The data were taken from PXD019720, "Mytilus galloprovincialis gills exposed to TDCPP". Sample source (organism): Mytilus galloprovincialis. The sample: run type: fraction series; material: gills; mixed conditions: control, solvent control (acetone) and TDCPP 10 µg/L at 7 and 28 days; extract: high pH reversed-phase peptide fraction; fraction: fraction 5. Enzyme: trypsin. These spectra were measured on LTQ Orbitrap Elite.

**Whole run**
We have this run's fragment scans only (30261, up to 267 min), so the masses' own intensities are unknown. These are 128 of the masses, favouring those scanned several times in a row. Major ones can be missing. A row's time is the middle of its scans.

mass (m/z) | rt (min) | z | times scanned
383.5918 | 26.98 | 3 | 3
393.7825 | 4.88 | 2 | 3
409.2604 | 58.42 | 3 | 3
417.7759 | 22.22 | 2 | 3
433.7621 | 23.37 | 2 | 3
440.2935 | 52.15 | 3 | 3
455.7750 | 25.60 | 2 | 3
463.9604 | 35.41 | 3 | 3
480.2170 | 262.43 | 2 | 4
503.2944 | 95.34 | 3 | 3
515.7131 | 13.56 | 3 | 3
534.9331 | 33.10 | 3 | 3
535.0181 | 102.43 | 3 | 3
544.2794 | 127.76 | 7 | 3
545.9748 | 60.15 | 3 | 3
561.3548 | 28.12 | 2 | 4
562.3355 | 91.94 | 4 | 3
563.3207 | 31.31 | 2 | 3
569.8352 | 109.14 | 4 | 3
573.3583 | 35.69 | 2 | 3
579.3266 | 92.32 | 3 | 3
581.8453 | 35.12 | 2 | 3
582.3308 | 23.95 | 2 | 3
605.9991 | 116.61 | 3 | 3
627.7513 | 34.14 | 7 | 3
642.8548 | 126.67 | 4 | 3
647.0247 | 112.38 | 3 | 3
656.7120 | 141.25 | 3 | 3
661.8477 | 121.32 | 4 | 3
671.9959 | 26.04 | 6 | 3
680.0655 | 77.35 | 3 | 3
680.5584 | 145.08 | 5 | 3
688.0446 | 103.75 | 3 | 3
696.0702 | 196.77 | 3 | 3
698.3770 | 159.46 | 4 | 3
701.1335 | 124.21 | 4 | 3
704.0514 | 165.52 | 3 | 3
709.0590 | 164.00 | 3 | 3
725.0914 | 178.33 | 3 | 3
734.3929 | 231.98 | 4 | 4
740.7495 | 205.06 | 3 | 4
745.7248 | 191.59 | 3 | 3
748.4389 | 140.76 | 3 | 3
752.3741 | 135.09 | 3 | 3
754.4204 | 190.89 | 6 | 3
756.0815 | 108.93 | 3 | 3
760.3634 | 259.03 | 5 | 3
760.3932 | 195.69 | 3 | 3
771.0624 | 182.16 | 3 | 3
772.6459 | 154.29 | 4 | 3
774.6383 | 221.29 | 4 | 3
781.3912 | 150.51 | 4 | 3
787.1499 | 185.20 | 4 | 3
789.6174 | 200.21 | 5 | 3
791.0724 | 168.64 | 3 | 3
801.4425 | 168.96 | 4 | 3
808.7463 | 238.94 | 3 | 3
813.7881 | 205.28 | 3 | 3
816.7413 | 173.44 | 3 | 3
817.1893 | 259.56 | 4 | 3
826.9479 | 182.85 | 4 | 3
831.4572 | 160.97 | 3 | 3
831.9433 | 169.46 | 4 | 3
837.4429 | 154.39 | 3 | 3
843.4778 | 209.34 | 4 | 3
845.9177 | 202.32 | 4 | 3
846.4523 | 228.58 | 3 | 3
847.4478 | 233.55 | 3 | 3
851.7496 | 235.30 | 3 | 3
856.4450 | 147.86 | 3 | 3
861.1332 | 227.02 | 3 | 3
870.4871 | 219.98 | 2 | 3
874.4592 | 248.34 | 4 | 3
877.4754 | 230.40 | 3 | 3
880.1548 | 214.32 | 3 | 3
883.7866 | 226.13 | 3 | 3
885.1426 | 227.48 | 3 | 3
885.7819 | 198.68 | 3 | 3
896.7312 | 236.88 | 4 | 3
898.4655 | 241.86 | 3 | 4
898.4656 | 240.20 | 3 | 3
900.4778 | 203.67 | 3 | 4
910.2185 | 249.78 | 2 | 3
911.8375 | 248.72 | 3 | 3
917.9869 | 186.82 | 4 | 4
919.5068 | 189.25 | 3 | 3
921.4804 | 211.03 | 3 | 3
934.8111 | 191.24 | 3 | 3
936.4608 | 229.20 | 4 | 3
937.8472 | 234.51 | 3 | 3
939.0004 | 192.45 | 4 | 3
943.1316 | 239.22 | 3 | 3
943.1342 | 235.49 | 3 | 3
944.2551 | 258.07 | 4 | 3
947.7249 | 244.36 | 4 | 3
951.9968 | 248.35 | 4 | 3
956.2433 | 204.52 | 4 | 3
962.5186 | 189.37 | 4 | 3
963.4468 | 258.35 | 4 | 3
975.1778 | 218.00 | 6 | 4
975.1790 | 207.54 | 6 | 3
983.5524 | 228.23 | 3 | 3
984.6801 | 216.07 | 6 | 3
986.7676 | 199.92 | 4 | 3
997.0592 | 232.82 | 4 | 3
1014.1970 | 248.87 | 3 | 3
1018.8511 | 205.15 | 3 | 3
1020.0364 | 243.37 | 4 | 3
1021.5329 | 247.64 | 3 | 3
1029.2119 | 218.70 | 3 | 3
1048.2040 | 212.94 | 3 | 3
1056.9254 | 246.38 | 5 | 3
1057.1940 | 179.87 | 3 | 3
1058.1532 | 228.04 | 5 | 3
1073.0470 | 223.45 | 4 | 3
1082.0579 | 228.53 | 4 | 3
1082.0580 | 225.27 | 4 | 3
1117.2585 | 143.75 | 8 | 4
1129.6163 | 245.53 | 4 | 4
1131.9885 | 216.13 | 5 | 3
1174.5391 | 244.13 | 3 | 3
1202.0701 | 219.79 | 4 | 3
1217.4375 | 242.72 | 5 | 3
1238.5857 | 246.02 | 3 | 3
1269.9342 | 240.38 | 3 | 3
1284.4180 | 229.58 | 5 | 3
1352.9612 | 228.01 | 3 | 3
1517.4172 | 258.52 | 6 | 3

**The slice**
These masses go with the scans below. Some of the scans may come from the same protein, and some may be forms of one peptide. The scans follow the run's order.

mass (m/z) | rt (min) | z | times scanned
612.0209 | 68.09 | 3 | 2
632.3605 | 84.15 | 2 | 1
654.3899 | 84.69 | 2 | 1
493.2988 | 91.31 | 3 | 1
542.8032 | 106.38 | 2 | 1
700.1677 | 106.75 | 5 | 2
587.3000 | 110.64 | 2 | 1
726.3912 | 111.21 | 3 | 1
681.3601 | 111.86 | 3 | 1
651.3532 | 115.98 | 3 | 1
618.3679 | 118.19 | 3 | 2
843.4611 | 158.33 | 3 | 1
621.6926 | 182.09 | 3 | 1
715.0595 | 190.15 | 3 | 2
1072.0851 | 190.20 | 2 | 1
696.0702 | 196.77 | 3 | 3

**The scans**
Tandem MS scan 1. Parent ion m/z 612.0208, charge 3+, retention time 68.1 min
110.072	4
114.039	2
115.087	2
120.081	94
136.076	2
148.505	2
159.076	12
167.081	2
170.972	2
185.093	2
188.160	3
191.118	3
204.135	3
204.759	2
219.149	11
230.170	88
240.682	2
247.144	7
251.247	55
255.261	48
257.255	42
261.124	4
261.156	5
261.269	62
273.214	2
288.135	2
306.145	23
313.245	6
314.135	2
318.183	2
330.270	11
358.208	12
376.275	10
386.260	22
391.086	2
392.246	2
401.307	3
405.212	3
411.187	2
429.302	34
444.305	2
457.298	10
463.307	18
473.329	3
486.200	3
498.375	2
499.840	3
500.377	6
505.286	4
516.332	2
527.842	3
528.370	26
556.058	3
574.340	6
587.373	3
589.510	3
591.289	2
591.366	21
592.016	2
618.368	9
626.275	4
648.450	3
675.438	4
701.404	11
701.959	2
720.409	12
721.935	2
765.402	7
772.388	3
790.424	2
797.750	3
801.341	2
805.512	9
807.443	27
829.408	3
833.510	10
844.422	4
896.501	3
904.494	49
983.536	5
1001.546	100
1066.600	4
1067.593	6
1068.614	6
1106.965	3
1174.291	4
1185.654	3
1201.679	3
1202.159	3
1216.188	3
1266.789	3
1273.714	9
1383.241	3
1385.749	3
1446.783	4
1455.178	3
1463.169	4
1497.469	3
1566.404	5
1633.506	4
Peak labels: y1 +K(tmt) at 376.28, y2 +S at 463.31, y3 +Q at 591.37, y4 +E at 720.41, y5 +S at 807.44, y6 +P at 904.49, y7 +P at 1001.55, b2 +SA at 159.08, b3 +F at 306.15, b4 +V at 405.21, b6 +AK(tmt) at 833.51, y3-NH3 at 574.34, y7-H2O at 983.54, b3-H2O at 288.14, a6 at 805.51, internal PSE at 314.14, internal AFV at 318.18, internal PPSE at 411.19, internal VAK(tmt) at 528.37, internal PPSEQS at 626.28, internal FVAK(tmt) at 675.44, F immonium at 120.08, whole tag at 230.17
Best candidate: SAFVAK(tmt)PPSEQSK(tmt) (99%)

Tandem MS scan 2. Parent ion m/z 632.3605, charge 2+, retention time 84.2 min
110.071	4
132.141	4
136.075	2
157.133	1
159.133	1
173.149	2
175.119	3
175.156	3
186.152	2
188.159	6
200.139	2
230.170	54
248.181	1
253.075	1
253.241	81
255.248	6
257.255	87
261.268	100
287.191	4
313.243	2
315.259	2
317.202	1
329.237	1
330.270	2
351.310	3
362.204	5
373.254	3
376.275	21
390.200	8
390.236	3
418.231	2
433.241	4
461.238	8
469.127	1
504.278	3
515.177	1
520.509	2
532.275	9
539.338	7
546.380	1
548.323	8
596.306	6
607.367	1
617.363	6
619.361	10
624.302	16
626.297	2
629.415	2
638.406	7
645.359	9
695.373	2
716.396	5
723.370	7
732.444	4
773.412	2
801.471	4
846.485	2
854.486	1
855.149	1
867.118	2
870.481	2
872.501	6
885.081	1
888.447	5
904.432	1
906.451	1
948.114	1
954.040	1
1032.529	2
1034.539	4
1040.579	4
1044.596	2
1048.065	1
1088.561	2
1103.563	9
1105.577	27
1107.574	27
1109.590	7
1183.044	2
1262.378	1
Peak labels: y1 +K(tmt) at 376.28, y3 +GD at 548.32, y4 +A at 619.36, y5 +I at 732.44, y6 +N at 846.49, b1 +(tmt)-G at 287.19, b2 +M at 418.23, b3 +N at 532.28, b4 +I at 645.36, b5 +A at 716.40, b6 +G at 773.41, b7 +D at 888.45, a2 at 390.24, a3 at 504.28, a4 at 617.36, whole tag at 230.17
Best candidate: (tmt)-GMNIAGDK(tmt) (90%)

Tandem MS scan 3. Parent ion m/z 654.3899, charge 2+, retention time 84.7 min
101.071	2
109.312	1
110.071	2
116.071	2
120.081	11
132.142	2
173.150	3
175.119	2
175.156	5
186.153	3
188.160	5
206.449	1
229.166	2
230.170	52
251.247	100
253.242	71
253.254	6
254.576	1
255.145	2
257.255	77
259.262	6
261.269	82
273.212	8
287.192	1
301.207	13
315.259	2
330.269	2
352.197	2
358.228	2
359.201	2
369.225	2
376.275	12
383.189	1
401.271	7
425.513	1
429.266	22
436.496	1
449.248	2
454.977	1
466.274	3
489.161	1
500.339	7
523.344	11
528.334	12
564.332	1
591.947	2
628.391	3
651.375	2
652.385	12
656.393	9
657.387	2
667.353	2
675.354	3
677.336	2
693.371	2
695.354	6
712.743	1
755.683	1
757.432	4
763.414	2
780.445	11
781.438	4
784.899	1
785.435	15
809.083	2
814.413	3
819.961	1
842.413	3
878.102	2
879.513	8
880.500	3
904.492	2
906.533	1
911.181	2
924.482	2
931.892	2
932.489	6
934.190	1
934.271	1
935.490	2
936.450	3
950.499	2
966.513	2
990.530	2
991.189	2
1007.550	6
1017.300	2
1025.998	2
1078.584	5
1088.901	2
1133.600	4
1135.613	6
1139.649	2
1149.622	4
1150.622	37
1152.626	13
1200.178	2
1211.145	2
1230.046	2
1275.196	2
Peak labels: y1 +K(tmt) at 376.28, y2 +F at 523.34, y3 +E at 652.39, y4 +Q at 780.45, y5 +V at 879.51, b1 +(tmt)-A at 301.21, b2 +Q at 429.27, b3 +V at 528.33, b4 +Q at 656.39, b5 +E at 785.44, y4-NH3 at 763.41, a1 at 273.21, a2 at 401.27, a3 at 500.34, Q immonium at 101.07, F immonium at 120.08, whole tag at 230.17
Best candidate: (tmt)-AQVQEFK(tmt) (99%)

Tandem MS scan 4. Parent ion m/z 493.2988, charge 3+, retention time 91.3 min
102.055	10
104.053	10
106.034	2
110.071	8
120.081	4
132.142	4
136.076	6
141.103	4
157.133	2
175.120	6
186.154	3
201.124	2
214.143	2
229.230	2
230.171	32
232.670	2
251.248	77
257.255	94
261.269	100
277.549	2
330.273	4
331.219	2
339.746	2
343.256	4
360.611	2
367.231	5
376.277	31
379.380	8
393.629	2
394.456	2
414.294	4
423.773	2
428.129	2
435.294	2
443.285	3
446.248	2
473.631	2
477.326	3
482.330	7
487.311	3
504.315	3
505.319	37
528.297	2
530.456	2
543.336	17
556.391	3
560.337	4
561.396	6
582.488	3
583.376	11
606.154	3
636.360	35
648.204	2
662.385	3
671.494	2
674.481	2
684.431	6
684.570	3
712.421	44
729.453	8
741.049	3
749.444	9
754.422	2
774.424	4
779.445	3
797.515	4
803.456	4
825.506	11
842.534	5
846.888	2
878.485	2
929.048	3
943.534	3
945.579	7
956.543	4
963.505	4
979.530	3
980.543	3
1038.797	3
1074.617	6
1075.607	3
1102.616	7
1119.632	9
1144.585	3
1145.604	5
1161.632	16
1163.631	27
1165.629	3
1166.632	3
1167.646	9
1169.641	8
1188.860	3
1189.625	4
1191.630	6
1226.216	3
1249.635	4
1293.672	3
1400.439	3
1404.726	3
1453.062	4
Peak labels: y1 +K(tmt) at 376.28, y2 +E at 505.32, y3 +M at 636.36, y4 +L at 749.44, y5 +E at 878.49, y6 +T at 979.53, b1 +(tmt)-L at 343.26, b4 +RTE at 729.45, b5 +L at 842.53, b7 +ME at 1102.62, y2-H2O at 487.31, b2-NH3 at 482.33, b3-NH3 at 583.38, b4-NH3 at 712.42, b5-NH3 at 825.51, b6-NH3 at 956.54, a7 at 1074.62, E immonium at 102.06, M immonium at 104.05, whole tag at 230.17
Best candidate: (tmt)-LRTELMEK(tmt) (99%)

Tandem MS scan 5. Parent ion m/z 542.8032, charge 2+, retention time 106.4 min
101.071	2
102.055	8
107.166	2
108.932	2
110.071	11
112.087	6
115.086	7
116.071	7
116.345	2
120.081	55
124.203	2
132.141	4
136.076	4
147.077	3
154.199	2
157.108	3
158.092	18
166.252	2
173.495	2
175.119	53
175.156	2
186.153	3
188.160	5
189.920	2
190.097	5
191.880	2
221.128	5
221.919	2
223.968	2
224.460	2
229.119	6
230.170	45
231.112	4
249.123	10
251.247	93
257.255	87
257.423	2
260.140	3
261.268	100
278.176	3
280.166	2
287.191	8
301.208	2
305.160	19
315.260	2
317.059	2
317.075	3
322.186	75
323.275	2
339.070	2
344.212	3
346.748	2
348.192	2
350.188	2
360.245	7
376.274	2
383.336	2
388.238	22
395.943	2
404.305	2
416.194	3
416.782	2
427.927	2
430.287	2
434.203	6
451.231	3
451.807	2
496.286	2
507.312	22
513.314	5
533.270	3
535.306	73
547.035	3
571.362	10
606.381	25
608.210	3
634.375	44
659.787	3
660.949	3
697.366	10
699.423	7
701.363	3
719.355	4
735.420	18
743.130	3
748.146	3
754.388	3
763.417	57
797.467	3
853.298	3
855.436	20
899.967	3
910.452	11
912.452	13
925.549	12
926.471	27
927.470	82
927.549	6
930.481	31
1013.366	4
Peak labels: y1 +R at 175.12, y2 +F at 322.19, y3 +E at 451.23, y5 +FV at 697.37, b1 +(tmt)-G at 287.19, b2 +T at 388.24, b3 +F at 535.31, b4 +V at 634.38, b5 +E at 763.42, y1-H2O at 157.11, y1-NH3 at 158.09, y2-NH3 at 305.16, y3-NH3 at 434.20, y4-NH3 at 533.27, a2 at 360.25, a3 at 507.31, a4 at 606.38, a5 at 735.42, internal TFV at 348.19, E immonium at 102.06, R-NH3 immonium at 112.09, F immonium at 120.08, whole tag at 230.17
Best candidate: (tmt)-GTFVEFR (98%)

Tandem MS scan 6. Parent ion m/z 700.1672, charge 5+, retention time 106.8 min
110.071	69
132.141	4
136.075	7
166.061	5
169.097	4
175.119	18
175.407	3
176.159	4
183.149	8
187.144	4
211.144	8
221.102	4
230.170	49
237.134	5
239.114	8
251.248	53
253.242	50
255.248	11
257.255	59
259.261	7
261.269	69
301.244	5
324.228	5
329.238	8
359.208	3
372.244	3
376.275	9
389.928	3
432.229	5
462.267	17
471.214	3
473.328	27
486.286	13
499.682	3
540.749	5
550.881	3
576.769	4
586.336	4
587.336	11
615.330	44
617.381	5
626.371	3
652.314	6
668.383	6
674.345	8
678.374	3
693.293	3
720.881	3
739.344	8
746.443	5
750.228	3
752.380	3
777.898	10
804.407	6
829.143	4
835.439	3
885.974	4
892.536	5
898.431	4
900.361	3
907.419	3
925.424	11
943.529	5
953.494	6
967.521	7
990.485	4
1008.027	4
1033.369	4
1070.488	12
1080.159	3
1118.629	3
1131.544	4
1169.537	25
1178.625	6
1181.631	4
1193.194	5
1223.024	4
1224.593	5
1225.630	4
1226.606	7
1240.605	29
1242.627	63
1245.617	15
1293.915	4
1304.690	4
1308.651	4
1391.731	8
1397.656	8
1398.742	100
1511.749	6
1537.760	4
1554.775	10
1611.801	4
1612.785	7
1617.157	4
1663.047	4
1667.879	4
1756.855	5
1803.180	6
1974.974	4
Peak labels: y1 +R at 175.12, y4 +SSL at 462.27, y6 +PD at 674.35, y8 +SK(tmt) at 1118.63, y10 +GE at 1304.69, y11 +S at 1391.73, y12++ +Y at 777.90, y13 +I at 1667.88, y15++ +HT at 953.49, b2 +(tmt)-AA at 372.24, b3 +N at 486.29, b4 +E at 615.33, b5 +H at 752.38, b10 at 1169.54, y12-NH3 at 1537.76, b9-H2O++ at 540.75, b22-H2O++ at 1224.59, a4 at 587.34, internal PLI at 324.23, H immonium at 110.07, Y immonium at 136.08, whole tag at 230.17
Best candidate: (tmt)-AANEHGDSSAPLIVHTIYSGESK(tmt)PDSSLR (99%)

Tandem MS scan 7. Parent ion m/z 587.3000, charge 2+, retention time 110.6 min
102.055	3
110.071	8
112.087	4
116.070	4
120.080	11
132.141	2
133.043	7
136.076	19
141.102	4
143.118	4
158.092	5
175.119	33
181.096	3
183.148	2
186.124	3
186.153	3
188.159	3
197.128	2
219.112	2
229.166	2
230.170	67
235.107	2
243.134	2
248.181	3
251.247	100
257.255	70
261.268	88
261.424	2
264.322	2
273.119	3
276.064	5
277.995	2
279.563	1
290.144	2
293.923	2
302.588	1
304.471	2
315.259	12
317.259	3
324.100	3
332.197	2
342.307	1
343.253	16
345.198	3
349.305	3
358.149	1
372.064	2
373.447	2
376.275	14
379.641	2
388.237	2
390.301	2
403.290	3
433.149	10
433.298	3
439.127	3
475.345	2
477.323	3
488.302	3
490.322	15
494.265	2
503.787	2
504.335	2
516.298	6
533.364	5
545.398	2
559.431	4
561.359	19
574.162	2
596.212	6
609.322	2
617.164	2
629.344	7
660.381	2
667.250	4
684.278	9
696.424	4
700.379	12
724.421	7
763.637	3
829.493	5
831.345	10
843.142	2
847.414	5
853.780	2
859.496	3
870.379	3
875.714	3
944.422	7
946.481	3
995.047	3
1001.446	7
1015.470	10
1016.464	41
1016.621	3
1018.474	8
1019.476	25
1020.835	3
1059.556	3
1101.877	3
Peak labels: y1 +R at 175.12, y2 +D at 290.14, y5 +AYC(cam) at 684.28, y6 +F at 831.35, b1 +(tmt)-L at 343.25, b2 +F at 490.32, b3 +A at 561.36, b4 +Y at 724.42, y1-NH3 at 158.09, y2-NH3 at 273.12, y3-NH3 at 433.15, y4-NH3 at 596.21, y5-NH3 at 667.25, a1 at 315.26, a3 at 533.36, a4 at 696.42, internal YC(cam)D at 439.13, R-NH3 immonium at 112.09, F immonium at 120.08, C(cam) immonium at 133.04, Y immonium at 136.08, whole tag at 230.17
Best candidate: (tmt)-LFAYC(cam)DR (99%)

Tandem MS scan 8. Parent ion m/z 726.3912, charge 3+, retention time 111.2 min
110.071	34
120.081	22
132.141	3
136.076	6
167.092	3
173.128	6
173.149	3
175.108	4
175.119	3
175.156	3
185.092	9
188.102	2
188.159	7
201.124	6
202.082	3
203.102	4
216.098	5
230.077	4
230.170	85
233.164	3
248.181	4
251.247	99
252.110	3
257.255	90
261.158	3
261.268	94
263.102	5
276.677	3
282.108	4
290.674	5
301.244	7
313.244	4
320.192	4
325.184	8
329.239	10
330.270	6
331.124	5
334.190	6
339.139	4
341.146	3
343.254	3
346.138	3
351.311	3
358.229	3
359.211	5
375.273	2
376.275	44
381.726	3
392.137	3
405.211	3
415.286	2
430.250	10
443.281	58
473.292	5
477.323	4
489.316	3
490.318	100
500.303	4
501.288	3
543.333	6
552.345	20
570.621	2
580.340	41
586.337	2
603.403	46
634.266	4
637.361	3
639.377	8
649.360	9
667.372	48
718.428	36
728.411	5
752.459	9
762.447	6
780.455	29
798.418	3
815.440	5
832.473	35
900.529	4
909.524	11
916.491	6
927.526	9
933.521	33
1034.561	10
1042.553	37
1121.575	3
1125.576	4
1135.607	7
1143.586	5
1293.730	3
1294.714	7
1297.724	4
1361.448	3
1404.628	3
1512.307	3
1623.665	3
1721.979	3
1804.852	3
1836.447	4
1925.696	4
Peak labels: y1 +K(tmt) at 376.28, y2 +N at 490.32, y3 +I at 603.40, y4 +D at 718.43, y5 +N at 832.47, y6 +T at 933.52, y7 +T at 1034.56, y8 +T at 1135.61, b1 +(tmt)-V at 329.24, b2 +N at 443.28, b3 +H at 580.34, b3++ at 290.67, b4 +S at 667.37, b4++ at 334.19, b5 +L at 780.46, b6 +F at 927.53, b7 +D at 1042.55, y2-NH3 at 473.29, y5-NH3 at 815.44, y6-NH3 at 916.49, b4-H2O at 649.36, b4-H2O++ at 325.18, b5-H2O at 762.45, b5-H2O++ at 381.73, a1 at 301.24, a2 at 415.29, a3 at 552.35, a4 at 639.38, a5 at 752.46, internal SL-CO at 173.13, internal TT-CO at 175.11, internal TT-H2O at 185.09, internal TN-CO at 188.10, internal SL at 201.12, internal ND-CO at 202.08, internal TT at 203.10, internal TN at 216.10, internal ND at 230.08, internal LF-CO at 233.16, internal NH at 252.11, internal LF at 261.16, internal FD at 263.10, internal TND at 331.12, internal NHS at 339.14, H immonium at 110.07, F immonium at 120.08, whole tag at 230.17
Best candidate: (tmt)-VNHSLFDTTTNDINK(tmt) (99%)

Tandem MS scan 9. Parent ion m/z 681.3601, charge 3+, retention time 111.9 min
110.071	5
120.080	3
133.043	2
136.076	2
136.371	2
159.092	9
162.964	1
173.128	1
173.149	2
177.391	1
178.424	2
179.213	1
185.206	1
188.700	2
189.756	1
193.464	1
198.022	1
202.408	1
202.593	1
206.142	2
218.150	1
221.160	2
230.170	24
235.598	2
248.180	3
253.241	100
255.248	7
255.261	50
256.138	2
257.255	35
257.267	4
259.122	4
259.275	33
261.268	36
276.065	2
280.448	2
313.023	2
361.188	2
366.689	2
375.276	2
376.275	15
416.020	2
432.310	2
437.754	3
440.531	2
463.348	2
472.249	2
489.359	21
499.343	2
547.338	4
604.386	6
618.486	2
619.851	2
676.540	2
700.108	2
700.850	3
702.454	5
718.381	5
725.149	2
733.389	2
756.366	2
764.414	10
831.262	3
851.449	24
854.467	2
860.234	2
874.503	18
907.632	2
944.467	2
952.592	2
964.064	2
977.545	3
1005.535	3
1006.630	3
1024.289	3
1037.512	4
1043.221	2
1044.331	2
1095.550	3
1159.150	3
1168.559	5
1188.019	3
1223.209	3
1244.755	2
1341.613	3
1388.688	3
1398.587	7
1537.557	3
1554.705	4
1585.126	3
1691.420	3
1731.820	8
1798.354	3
Peak labels: y1 +K(tmt) at 376.28, y2 +I at 489.36, y3 +D at 604.39, y4 +C(cam) at 764.41, y5 +S at 851.45, y7 +MW at 1168.56, b2 +(tmt)-K(tmt)D at 702.45, b4 +GD at 874.50, b4++ at 437.75, b5 +M at 1005.54, a5 at 977.55, C(cam) immonium at 133.04, W immonium at 159.09, whole tag at 230.17
Best candidate: (tmt)-K(tmt)DGDMWSC(cam)DIK(tmt) (75%)

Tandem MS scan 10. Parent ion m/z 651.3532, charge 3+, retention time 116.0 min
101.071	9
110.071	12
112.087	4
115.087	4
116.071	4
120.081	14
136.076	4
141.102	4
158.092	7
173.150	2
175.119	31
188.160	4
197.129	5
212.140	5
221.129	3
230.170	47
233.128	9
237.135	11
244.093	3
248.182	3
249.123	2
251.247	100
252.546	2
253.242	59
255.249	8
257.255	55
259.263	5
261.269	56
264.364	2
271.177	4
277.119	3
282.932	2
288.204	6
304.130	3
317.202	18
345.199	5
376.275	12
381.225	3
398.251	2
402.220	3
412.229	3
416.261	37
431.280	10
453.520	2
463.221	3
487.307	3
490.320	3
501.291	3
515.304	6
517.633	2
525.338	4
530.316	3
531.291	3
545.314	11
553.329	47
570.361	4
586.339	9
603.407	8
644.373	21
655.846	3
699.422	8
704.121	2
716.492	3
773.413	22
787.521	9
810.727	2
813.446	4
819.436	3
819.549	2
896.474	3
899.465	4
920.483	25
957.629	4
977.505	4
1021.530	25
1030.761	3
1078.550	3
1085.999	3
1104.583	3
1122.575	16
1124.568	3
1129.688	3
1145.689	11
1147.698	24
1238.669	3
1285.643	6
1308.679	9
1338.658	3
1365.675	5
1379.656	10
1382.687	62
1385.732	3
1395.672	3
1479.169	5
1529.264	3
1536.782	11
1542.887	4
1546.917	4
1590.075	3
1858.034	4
Peak labels: y1 +R at 175.12, y2 +I at 288.20, y3 +Q at 416.26, y4 +D at 531.29, y5 +L at 644.37, y6 +E at 773.41, y7 +F at 920.48, y8 +T at 1021.53, y9 +T at 1122.58, y10 +Y at 1285.64, y11 +P at 1382.69, b1 +(tmt)-S at 317.20, b3 +PR at 570.36, b9 at 1308.68, b11 +LD at 1536.78, y1-NH3 at 158.09, y2-NH3 at 271.18, y3-H2O at 398.25, y11-NH3 at 1365.68, b3-NH3 at 553.33, b5-NH3 at 813.45, internal PYTT at 463.22, Q immonium at 101.07, R-NH3 immonium at 112.09, F immonium at 120.08, Y immonium at 136.08, whole tag at 230.17
Best candidate: (tmt)-SPRPYTTFELDQIR (99%)

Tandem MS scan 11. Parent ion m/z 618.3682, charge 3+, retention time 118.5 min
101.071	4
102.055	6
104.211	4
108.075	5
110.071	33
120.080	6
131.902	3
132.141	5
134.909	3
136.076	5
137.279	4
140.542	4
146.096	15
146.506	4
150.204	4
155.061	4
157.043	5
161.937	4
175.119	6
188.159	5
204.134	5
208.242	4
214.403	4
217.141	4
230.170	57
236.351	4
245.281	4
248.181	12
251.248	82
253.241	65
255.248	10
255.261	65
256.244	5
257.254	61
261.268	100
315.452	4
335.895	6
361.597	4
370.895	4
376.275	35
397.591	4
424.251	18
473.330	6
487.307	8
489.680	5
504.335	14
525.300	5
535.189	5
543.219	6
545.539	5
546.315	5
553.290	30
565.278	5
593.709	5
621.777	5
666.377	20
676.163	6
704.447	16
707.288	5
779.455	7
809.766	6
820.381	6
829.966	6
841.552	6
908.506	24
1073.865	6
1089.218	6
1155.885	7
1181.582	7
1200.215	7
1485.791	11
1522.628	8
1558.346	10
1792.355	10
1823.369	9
Peak labels: y1 +K(tmt) at 376.28, y2 +Q at 504.34, y4 +SL at 704.45, b2 +(tmt)-GH at 424.25, b3 +E at 553.29, b4 +I at 666.38, b5 +L at 779.46, b6 +E at 908.51, y2-NH3 at 487.31, a3 at 525.30, Q immonium at 101.07, E immonium at 102.06, H immonium at 110.07, whole tag at 230.17
Best candidate: (tmt)-GHEILELQSLQK(tmt) (99%)

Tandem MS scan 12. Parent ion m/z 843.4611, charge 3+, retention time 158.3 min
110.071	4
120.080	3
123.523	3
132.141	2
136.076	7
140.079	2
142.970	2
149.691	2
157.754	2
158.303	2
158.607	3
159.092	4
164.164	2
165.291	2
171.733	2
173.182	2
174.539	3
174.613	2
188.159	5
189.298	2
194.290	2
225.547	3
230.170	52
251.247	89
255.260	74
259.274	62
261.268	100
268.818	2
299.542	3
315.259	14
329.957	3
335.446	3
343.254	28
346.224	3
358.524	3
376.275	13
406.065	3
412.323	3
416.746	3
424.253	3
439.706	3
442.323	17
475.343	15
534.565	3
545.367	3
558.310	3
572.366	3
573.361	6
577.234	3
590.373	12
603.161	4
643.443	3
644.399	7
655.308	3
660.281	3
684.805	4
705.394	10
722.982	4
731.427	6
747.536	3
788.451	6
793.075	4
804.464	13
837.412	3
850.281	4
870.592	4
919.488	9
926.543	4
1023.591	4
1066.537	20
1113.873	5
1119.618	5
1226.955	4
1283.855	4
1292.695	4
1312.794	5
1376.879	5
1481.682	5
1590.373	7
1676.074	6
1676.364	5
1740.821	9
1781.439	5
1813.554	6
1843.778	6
Peak labels: y1 +K(tmt) at 376.28, y2 +V at 475.34, y3 +D at 590.37, y4 +D at 705.39, y5 +V at 804.46, y6 +D at 919.49, b1 +(tmt)-L at 343.25, b2 +V at 442.32, b3 +M at 573.36, b4 +A at 644.40, b5 +S at 731.43, b6 +G at 788.45, b8 +YD at 1066.54, a1 at 315.26, a3 at 545.37, Y immonium at 136.08, W immonium at 159.09, whole tag at 230.17
Best candidate: (tmt)-LVMASGYDWK(tmt)DVDDVK(tmt) (99%)

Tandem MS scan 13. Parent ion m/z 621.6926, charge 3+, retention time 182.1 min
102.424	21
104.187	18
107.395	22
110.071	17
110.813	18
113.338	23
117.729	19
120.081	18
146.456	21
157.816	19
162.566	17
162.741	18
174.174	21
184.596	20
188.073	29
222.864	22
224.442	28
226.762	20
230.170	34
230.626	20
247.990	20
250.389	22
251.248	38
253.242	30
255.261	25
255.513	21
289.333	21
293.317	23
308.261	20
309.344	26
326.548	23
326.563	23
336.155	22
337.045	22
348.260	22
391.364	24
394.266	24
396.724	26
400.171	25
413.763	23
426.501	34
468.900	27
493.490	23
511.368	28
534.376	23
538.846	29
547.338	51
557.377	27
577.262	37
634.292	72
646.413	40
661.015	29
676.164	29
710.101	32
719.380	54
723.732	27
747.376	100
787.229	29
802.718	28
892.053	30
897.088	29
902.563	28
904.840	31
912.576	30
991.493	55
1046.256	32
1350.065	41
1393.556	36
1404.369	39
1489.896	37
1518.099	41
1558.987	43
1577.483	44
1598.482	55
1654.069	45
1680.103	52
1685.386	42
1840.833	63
Peak labels: y3 +GNK(tmt) at 547.34, y4 +V at 646.41, b4 at 634.29, b5 +I at 747.38, b7 +PF at 991.49, a5 at 719.38, F immonium at 120.08, whole tag at 230.17
Best candidate: (tmt)-SDDSIPFLLVGNK(tmt) (90%)

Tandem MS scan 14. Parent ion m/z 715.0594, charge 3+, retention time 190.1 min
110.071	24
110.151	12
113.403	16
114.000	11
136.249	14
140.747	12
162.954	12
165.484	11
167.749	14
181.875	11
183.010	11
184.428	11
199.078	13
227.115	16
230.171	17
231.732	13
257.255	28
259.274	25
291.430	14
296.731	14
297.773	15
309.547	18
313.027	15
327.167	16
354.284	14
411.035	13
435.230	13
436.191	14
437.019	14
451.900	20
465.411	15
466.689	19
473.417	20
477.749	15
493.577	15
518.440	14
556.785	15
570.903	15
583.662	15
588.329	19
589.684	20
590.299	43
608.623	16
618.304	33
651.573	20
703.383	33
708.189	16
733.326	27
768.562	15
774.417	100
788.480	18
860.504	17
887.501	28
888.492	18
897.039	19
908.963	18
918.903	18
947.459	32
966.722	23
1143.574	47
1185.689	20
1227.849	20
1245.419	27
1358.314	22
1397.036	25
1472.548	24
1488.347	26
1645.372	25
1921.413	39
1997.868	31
Peak labels: y5 at 618.30, y6 +D at 733.33, y8 +TL at 947.46, y10 +PV at 1143.57, b4 at 590.30, b5 +L at 703.38, b6 +A at 774.42, b7 +I at 887.50, whole tag at 230.17
Best candidate: (tmt)-DSSALAILPVTLDTPMNR (90%)

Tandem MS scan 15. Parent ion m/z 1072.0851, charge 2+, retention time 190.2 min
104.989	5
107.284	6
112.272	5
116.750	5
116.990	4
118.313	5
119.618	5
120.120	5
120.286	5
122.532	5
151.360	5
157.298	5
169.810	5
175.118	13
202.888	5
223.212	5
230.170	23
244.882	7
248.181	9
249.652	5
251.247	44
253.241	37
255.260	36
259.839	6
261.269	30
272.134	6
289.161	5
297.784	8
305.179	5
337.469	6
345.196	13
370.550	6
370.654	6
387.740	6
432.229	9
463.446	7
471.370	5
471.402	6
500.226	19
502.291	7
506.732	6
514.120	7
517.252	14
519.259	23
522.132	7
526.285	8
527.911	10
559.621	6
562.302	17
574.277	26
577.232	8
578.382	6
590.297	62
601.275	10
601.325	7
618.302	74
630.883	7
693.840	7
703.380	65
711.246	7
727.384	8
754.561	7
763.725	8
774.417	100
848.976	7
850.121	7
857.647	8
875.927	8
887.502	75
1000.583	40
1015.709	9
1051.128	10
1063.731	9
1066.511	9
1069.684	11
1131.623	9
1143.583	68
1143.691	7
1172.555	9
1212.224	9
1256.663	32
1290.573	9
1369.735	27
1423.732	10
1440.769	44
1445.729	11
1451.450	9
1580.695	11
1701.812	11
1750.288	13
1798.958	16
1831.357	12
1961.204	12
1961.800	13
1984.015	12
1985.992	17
Same neutral mass as scan 14, at another charge and at about the same time. Shared peaks include scan 14's b4, b5, b6, b7, y5 and y10.
Peak labels: y1 +R at 175.12, y2 +N at 289.16, y4 +PM at 517.25, y5 +T at 618.30, y10 at 1143.58, y11 +L at 1256.66, y12 +I at 1369.74, y17 at 1798.96, b1 +(tmt)-D at 345.20, b2 +S at 432.23, b3 +S at 519.26, b4 +A at 590.30, b5 +L at 703.38, b6 +A at 774.42, b7 +I at 887.50, b8 +L at 1000.58, y2-NH3 at 272.13, y4-NH3 at 500.23, y5-NH3 at 601.28, a4 at 562.30, internal PVTLD at 526.29, whole tag at 230.17
Best candidate: (tmt)-DSSALAILPVTLDTPMNR (99%)

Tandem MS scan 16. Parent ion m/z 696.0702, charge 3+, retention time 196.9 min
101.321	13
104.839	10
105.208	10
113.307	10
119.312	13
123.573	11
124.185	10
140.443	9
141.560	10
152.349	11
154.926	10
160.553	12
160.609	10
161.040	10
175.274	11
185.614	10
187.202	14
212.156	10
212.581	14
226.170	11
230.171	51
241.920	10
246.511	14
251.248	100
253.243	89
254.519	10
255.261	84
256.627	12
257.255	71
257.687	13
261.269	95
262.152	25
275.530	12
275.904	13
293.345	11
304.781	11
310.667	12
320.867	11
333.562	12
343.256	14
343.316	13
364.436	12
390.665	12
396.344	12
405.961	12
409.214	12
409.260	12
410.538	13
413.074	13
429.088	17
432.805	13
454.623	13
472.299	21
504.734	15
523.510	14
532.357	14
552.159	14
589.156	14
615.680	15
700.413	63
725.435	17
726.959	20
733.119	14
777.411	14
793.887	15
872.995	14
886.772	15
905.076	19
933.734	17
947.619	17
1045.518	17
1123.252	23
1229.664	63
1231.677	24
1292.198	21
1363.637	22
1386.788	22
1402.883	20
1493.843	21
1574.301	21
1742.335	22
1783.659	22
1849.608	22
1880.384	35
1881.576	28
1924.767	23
Peak labels: y2 +SR at 262.15, b1 +(tmt)-L at 343.26, b2 +E at 472.30, b4 +LD at 700.41, whole tag at 230.17
Best candidate: (tmt)-LELDPLK(tmt)EWLESR (90%)

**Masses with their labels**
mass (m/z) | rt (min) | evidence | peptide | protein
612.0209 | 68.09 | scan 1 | SAFVAK(tmt)PPSEQSK(tmt) | Uncharacterized protein (A0A8B6EYB0)
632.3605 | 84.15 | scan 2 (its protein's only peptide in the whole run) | (tmt)-GMNIAGDK(tmt) | YTH domain-containing family protein (A0A8B6H3F8) (rests on one peptide)
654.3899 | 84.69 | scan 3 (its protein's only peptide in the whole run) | (tmt)-AQVQEFK(tmt) | EF-hand domain-containing protein (A0A8B6EFV5) (rests on one peptide)
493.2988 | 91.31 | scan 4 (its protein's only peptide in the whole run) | (tmt)-LRTELMEK(tmt) | S-adenosylmethionine synthase (A0A8B6BFG4) (rests on one peptide)
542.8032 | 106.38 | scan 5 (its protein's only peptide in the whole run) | (tmt)-GTFVEFR | Phosphomannomutase (A0A8B6DHY4) (rests on one peptide)
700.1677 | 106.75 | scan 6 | (tmt)-AANEHGDSSAPLIVHTIYSGESK(tmt)PDSSLR | Neuronal cell adhesion molecule (A0A8B6CBW5)
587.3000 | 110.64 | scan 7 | (tmt)-LFAYC(cam)DR | DUF4795 domain-containing protein (A0A8B6G5T3)
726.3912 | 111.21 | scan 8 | (tmt)-VNHSLFDTTTNDINK(tmt) | DUF4795 domain-containing protein (A0A8B6G5T3)
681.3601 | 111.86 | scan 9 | (tmt)-K(tmt)DGDMWSC(cam)DIK(tmt) (uncertain) | -
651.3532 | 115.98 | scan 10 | (tmt)-SPRPYTTFELDQIR | DUF4795 domain-containing protein (A0A8B6G5T3)
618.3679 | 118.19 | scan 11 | (tmt)-GHEILELQSLQK(tmt) | Uncharacterized protein (A0A8B6ENC1)
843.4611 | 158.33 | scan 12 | (tmt)-LVMASGYDWK(tmt)DVDDVK(tmt) | Arachidonate 5-lipoxygenase (A0A8B6CA31)
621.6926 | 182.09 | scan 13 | (tmt)-SDDSIPFLLVGNK(tmt) | small monomeric GTPase (A0A8B6BL53)
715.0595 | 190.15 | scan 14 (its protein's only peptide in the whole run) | (tmt)-DSSALAILPVTLDTPMNR | Dihydropteridine reductase (A0A8B6E8V1) (rests on one peptide)
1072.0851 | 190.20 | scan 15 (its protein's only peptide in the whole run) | (tmt)-DSSALAILPVTLDTPMNR | Dihydropteridine reductase (A0A8B6E8V1) (rests on one peptide)
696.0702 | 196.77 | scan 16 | (tmt)-LELDPLK(tmt)EWLESR | DUF4795 domain-containing protein (A0A8B6G5T3)

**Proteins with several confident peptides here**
- Scans 7, 8, 10 and 16: 4 peptides of DUF4795 domain-containing protein (MGAL_10B048926, A0A8B6G5T3). These scans cover residues 234-240, 268-282, 316-328 and 393-406 of its 631 residues.